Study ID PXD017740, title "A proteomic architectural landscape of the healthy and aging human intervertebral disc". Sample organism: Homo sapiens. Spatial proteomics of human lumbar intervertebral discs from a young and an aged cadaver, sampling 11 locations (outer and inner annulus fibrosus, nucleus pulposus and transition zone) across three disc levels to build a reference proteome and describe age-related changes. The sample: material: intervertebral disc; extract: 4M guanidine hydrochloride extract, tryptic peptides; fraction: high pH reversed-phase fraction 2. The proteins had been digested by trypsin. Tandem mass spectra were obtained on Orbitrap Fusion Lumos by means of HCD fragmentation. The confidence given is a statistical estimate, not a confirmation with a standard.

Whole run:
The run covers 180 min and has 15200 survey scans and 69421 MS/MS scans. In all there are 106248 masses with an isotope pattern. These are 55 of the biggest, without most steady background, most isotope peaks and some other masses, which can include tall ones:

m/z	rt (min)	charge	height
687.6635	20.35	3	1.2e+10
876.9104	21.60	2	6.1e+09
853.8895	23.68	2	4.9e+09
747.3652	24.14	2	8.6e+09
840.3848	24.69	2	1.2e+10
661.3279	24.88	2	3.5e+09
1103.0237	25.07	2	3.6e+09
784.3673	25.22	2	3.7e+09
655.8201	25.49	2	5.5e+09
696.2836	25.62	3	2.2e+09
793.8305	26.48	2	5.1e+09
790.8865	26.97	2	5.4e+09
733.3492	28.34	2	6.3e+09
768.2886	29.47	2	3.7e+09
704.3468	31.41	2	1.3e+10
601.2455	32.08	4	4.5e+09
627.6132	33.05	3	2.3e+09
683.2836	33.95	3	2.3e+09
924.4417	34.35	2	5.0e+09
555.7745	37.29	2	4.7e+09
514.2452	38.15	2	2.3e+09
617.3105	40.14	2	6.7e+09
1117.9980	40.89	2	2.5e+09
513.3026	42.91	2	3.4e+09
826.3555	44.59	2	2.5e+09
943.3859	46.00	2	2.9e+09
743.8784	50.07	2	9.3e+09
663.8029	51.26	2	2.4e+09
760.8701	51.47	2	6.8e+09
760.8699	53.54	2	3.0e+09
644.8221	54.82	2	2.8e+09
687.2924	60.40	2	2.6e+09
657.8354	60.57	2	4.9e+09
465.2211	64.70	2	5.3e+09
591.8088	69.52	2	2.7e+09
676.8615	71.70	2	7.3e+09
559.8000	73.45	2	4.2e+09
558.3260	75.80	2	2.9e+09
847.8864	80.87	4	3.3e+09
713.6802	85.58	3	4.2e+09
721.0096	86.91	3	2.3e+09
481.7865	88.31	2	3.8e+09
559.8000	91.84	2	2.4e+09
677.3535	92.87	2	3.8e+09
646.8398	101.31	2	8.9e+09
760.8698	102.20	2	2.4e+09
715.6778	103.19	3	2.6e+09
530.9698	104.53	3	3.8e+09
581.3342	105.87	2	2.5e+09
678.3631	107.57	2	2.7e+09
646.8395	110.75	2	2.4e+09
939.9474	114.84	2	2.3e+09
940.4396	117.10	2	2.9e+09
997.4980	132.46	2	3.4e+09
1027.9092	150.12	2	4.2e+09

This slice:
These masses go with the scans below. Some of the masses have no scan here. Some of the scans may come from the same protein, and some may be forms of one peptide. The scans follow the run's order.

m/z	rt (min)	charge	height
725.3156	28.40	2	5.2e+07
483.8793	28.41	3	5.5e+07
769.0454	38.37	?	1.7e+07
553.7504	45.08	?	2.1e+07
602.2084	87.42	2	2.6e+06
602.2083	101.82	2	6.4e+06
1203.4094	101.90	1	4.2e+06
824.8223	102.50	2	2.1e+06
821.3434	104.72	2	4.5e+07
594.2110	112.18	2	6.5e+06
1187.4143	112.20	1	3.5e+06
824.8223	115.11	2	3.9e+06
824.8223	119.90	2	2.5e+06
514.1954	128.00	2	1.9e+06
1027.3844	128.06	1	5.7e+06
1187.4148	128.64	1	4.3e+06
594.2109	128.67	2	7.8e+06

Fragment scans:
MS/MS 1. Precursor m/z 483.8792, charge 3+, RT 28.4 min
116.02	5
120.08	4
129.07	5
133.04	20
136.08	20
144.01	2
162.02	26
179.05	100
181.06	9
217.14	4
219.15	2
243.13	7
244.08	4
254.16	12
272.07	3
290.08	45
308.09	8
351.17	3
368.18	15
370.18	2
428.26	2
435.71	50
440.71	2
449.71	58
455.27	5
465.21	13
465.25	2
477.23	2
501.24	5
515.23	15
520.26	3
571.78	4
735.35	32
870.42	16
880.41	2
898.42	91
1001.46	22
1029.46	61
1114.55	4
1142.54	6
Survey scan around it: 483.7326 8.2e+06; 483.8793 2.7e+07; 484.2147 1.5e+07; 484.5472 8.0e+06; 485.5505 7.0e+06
Top candidate: RPHETGGYMLEC[Carbamidomethyl], 99%
Annotation: imm(C(cam)) (133.04); imm(Y) (136.08); y1 (179.05); int LE (243.13); b2 (254.16); y2-H2O (290.08); y2 (308.09); b7(2+) (368.18); b8-H2O(2+) (440.71); b8(2+) (449.71); int PHET (465.21); b9(2+) (515.23); b4 (520.26); b10(2+) (571.78); b7 (735.35); a8 (870.42); b8-H2O (880.41); b8 (898.42); a9 (1001.46); b9 (1029.46); a10 (1114.55); b10 (1142.54)

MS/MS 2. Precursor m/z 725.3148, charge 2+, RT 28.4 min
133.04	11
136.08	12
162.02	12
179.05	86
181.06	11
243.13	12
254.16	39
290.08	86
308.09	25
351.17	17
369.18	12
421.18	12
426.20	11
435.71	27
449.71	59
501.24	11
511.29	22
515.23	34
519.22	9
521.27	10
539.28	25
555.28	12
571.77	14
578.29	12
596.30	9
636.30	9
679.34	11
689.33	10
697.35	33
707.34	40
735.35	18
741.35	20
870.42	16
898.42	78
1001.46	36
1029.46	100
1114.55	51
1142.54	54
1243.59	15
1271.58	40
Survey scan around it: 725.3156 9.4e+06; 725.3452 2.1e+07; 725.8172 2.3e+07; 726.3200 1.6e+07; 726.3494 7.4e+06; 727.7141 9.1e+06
The same neutral mass as scan 1, at another charge and at about the same time. The peaks in common include that scan's b8, b8(2+), b9, b9(2+), b10, b10(2+), y1 and y2.
Top candidate: RPHETGGYMLEC[Carbamidomethyl], 99%
Annotation: imm(C(cam)) (133.04); imm(Y) (136.08); y1 (179.05); int LE (243.13); b2 (254.16); y2-H2O (290.08); y2 (308.09); y3 (421.18); b8(2+) (449.71); b9(2+) (515.23); b10(2+) (571.77); b11(2+) (636.30); b7 (735.35); a8 (870.42); b8 (898.42); a9 (1001.46); b9 (1029.46); a10 (1114.55); b10 (1142.54); a11 (1243.59); b11 (1271.58)

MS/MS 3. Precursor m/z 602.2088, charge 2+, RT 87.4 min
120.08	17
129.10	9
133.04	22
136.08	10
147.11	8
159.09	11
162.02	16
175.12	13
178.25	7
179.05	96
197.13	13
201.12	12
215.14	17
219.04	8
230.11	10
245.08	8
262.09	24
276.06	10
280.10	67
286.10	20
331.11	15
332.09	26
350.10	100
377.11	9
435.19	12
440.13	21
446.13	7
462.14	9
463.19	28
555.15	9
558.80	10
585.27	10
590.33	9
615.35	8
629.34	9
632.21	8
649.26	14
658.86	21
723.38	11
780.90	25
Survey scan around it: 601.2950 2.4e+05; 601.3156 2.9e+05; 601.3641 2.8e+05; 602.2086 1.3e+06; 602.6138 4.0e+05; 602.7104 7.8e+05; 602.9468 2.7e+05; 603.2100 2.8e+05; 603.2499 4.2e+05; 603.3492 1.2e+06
Top candidate: DSM[Oxidation]IWDC[Carbamidomethyl]TC[Carbamidomethyl], 99%
Annotation: imm(C(cam)) (133.04); imm(W) (159.09); y1 (179.05); y2-H2O (262.09); int DC[Carbamidomethyl] (276.06); y2 (280.10); b3-CH4SO (286.10); b3-H2O (332.09); b3 (350.10); int DC[Carbamidomethyl]T (377.11); a4 (435.19); y3 (440.13); int WDC[Carbamidomethyl] (462.14); b4 (463.19); y4 (555.15); b5-CH4SO (585.27); b5 (649.26)

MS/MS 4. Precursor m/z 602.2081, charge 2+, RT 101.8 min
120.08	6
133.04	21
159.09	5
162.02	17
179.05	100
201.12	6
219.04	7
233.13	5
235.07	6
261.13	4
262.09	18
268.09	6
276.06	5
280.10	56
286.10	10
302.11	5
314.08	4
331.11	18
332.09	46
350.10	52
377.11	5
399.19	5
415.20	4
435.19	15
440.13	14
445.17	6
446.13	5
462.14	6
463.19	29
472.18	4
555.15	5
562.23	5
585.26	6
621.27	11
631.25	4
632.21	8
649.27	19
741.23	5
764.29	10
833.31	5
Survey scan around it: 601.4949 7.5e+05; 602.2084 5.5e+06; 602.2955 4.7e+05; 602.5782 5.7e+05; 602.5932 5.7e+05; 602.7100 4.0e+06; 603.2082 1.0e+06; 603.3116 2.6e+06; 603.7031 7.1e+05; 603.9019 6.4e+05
Same precursor as scan 3, but 14 min later. Shared peaks include scan 3's b3, b4, b5, y1, y2, y3 and y4.
Top candidate: DSM[Oxidation]IWDC[Carbamidomethyl]TC[Carbamidomethyl], 99%
Annotation: imm(C(cam)) (133.04); imm(W) (159.09); y1 (179.05); int M[Oxidation]I-CO (233.13); int SM[Oxidation] (235.07); int M[Oxidation]I (261.13); y2-H2O (262.09); int DC[Carbamidomethyl] (276.06); y2 (280.10); b3-CH4SO (286.10); int WD (302.11); b3-H2O (332.09); b3 (350.10); int DC[Carbamidomethyl]T (377.11); b4-CH4SO (399.19); int IWD (415.20); a4 (435.19); y3 (440.13); b4-H2O (445.17); int WDC[Carbamidomethyl] (462.14); b4 (463.19); y4 (555.15); int M[Oxidation]IWD (562.23); b5-CH4SO (585.26); a5 (621.27); b5-H2O (631.25); b5 (649.27); y5 (741.23); b6 (764.29)

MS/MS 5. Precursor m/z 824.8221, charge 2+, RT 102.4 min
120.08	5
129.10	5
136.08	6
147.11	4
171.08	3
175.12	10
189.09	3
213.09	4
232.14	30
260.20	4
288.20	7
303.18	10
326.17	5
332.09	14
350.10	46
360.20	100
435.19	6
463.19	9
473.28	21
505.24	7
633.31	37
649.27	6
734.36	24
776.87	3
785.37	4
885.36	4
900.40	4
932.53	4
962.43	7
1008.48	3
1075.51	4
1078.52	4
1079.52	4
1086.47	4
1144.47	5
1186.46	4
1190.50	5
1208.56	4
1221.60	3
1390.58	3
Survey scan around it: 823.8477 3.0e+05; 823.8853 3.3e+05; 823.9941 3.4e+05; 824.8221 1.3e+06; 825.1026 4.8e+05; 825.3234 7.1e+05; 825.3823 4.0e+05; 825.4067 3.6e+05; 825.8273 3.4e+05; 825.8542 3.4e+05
Compared with scan 3, the neutral mass is about 445.23 Da heavier. Shared peaks include that scan's b3, b4 and b5. Moved by the same mass: that scan's y3 to 885.36 (y8 here).
Top candidate: DSM[Oxidation]IWDC[Trioxidation]TC[Carbamidomethyl]IGAGR, 90%
Annotation: y1 (175.12); y2 (232.14); y3 (303.18); b3-H2O (332.09); b3 (350.10); y4 (360.20); a4 (435.19); b4 (463.19); y5 (473.28); y6 (633.31); b5 (649.27); y7 (734.36); y8 (885.36); y10 (1186.46)

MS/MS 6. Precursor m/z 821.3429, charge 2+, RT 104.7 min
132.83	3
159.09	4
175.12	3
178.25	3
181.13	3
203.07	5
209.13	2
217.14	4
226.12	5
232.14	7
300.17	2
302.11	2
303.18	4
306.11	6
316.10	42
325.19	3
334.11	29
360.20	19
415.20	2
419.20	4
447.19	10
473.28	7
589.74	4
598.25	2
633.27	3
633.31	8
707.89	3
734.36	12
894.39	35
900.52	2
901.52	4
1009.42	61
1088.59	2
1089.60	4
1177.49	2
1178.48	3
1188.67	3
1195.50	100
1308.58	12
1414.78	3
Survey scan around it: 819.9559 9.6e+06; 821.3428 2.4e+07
Relative to scan 5, this peptide measures about 6.96 Da lighter. Shared peaks include that scan's y1, y2, y3, y4, y5, y6 and y7.
Top candidate: DSMIWDC[Carbamidomethyl]TC[Carbamidomethyl]IGAGR, 99%
Annotation: imm(W) (159.09); y1 (175.12); b2 (203.07); y2 (232.14); int IW (300.17); int WD (302.11); y3 (303.18); a3 (306.11); b3-H2O (316.10); b3 (334.11); y4 (360.20); int IWD (415.20); a4 (419.20); b4 (447.19); y5 (473.28); y10-NH3(2+) (589.74); y10(2+) (598.25); b5 (633.27); y6 (633.31); y7 (734.36); y8 (894.39); y9 (1009.42); y10-H2O (1177.49); y10-NH3 (1178.48); y10 (1195.50); y11 (1308.58)

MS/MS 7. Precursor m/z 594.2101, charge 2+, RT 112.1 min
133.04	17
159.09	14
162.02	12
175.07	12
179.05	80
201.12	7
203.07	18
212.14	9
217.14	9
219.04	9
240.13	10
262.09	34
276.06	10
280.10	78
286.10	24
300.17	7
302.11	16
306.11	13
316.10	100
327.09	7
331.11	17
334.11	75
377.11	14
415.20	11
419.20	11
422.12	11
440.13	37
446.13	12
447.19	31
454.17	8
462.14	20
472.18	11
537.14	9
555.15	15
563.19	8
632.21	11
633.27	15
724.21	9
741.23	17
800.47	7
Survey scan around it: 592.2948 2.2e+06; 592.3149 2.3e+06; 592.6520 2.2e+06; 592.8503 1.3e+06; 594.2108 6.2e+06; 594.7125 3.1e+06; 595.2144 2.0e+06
Against scan 4, this peptide measures about 16.00 Da lighter. Shared peaks include that scan's y1, y2, y3, y4 and y5. Moved by the same mass: that scan's b3 to 334.11, b4 to 447.19, b5 to 633.27.
Top candidate: DSMIWDC[Carbamidomethyl]TC[Carbamidomethyl], 99%
Annotation: imm(C(cam)) (133.04); imm(W) (159.09); a2 (175.07); y1 (179.05); b2 (203.07); y2-H2O (262.09); int DC[Carbamidomethyl] (276.06); y2 (280.10); int IW (300.17); int WD (302.11); a3 (306.11); b3-H2O (316.10); b3 (334.11); int DC[Carbamidomethyl]T (377.11); int IWD (415.20); a4 (419.20); y3-H2O (422.12); y3 (440.13); b4 (447.19); int WDC[Carbamidomethyl] (462.14); y4-H2O (537.14); y4 (555.15); int WDC[Carbamidomethyl]T (563.19); b5 (633.27); y5 (741.23)

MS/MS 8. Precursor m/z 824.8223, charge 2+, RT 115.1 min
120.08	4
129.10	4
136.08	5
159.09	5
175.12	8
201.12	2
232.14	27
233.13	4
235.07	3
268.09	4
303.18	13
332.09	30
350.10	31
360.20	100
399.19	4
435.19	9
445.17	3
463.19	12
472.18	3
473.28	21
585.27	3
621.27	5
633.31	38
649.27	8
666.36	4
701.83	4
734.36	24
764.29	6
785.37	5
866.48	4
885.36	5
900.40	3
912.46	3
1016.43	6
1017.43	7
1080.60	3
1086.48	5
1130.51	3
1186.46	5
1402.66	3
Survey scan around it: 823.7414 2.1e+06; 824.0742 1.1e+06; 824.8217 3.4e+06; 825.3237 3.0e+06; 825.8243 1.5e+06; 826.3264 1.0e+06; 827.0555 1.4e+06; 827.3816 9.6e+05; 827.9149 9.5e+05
The same precursor as scan 5, but 13 min later. The peaks in common include scan 5's y2, y3, y4, y5, y6, y7, y8 and y10.
Top candidate: DSM[Oxidation]IWDC[Trioxidation]TC[Carbamidomethyl]IGAGR, 90%
Annotation: imm(W) (159.09); y1 (175.12); y2 (232.14); int SM[Oxidation] (235.07); y3 (303.18); b3-H2O (332.09); b3 (350.10); y4 (360.20); b4-CH4SO (399.19); a4 (435.19); b4-H2O (445.17); b4 (463.19); y5 (473.28); b5-CH4SO (585.27); a5 (621.27); y6 (633.31); b5 (649.27); y7 (734.36); b6 (764.29); y8 (885.36); y10 (1186.46)

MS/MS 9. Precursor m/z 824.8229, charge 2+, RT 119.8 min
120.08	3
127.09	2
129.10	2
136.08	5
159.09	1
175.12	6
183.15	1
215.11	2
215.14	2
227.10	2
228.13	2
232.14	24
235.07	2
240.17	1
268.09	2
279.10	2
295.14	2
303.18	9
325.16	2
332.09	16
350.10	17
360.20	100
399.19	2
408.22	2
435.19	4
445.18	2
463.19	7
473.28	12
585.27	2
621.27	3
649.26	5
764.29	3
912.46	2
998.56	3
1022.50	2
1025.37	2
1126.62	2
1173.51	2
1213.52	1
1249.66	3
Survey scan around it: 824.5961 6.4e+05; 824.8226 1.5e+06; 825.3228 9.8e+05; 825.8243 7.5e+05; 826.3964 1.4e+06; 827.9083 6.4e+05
Same precursor as scan 8, but 5 min later. A modification may sit on another residue here, which would move the fragments between the two sites. Recurring here: that scan's b4, b5, b6, y1, y2, y3, y4 and y5.
Top candidate: DSM[Oxidation]IWDC[Carbamidomethyl]TC[Trioxidation]IGAGR, 90%
Annotation: imm(W) (159.09); y1 (175.12); y2-NH3 (215.11); y2 (232.14); int SM[Oxidation] (235.07); y3 (303.18); b3-H2O (332.09); b3 (350.10); y4 (360.20); b4-CH4SO (399.19); a4 (435.19); b4-H2O (445.18); b4 (463.19); y5 (473.28); b5-CH4SO (585.27); a5 (621.27); b5 (649.26); b6 (764.29); b8 (1025.37)

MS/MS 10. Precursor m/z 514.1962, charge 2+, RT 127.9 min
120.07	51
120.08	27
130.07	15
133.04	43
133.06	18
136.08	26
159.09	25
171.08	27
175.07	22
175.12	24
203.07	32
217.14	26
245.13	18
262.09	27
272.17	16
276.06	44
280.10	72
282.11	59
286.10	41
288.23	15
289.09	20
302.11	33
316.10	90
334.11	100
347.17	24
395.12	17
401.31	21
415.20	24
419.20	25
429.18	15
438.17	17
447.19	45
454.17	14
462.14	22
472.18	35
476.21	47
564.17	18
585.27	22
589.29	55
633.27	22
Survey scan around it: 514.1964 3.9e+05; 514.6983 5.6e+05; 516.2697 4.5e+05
Relative to scan 7, the neutral mass is about 160.03 Da lighter. Recurring here: scan 7's b2, b3, b4 and b5. Shifted by that mass: that scan's y2 to 120.07 (y1 here), y3 to 280.10 (y2 here), y4 to 395.12 (y3 here).
Top candidate: DSMIWDC[Carbamidomethyl]T, 99%
Annotation: y1 (120.07); imm(C(cam)) (133.04); imm(W) (159.09); a2 (175.07); b2 (203.07); int MI-CO (217.14); int MI (245.13); y2-H2O (262.09); int DC[Carbamidomethyl] (276.06); y2 (280.10); int WD (302.11); b3-H2O (316.10); b3 (334.11); y3 (395.12); int IWD (415.20); a4 (419.20); b4-H2O (429.18); b4 (447.19); int WDC[Carbamidomethyl] (462.14); b5 (633.27)

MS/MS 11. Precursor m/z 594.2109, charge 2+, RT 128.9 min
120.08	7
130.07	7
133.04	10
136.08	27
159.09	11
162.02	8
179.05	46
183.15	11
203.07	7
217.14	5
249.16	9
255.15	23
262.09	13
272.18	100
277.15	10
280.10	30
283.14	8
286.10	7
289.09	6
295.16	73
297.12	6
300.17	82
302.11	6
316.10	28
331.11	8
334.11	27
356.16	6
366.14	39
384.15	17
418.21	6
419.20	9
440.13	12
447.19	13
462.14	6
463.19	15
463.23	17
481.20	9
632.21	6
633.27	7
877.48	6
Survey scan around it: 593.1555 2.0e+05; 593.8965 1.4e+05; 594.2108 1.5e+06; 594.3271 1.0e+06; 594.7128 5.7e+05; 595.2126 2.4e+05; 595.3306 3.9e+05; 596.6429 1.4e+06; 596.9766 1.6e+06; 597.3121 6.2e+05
The same precursor as scan 7, but 17 min later. Recurring here: scan 7's b2, b3, b4, b5, y1, y2 and y3.
Top candidate: DSMIWDC[Carbamidomethyl]TC[Carbamidomethyl], 99%
Annotation: imm(C(cam)) (133.04); imm(W) (159.09); y1 (179.05); b2 (203.07); y2-H2O (262.09); y2 (280.10); b3-H2O (316.10); b3 (334.11); a4 (419.20); y3 (440.13); b4 (447.19); int WDC[Carbamidomethyl] (462.14); b5 (633.27)

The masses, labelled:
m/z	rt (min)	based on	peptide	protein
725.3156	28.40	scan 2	RPHETGGYMLEC[Carbamidomethyl]	FN1
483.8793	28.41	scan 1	RPHETGGYMLEC[Carbamidomethyl]	FN1
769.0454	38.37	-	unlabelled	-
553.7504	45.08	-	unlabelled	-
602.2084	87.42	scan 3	DSM[Oxidation]IWDC[Carbamidomethyl]TC[Carbamidomethyl]	FN1
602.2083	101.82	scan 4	DSM[Oxidation]IWDC[Carbamidomethyl]TC[Carbamidomethyl]	FN1
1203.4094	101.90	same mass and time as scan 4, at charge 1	DSM[Oxidation]IWDC[Carbamidomethyl]TC[Carbamidomethyl]	FN1
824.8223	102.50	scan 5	DSM[Oxidation]IWDC[Trioxidation]TC[Carbamidomethyl]IGAGR	FN1
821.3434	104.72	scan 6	DSMIWDC[Carbamidomethyl]TC[Carbamidomethyl]IGAGR	FN1
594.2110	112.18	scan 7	DSMIWDC[Carbamidomethyl]TC[Carbamidomethyl]	FN1
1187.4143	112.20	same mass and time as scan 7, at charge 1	DSMIWDC[Carbamidomethyl]TC[Carbamidomethyl]	FN1
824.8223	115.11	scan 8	DSM[Oxidation]IWDC[Trioxidation]TC[Carbamidomethyl]IGAGR	FN1
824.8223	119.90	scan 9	DSM[Oxidation]IWDC[Carbamidomethyl]TC[Trioxidation]IGAGR	FN1
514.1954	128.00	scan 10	DSMIWDC[Carbamidomethyl]T	FN1
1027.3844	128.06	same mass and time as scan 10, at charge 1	DSMIWDC[Carbamidomethyl]T	FN1
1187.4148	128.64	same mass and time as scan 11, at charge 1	DSMIWDC[Carbamidomethyl]TC[Carbamidomethyl]	FN1
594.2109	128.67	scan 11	DSMIWDC[Carbamidomethyl]TC[Carbamidomethyl]	FN1

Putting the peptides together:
- Scans 1, 2, 3, 4, 5, 6, 7, 8, 9, 10 and 11: 4 peptides of Fibronectin (FN1, P02751). These scans cover residues 117-130 and 156-167 of its 2477 residues.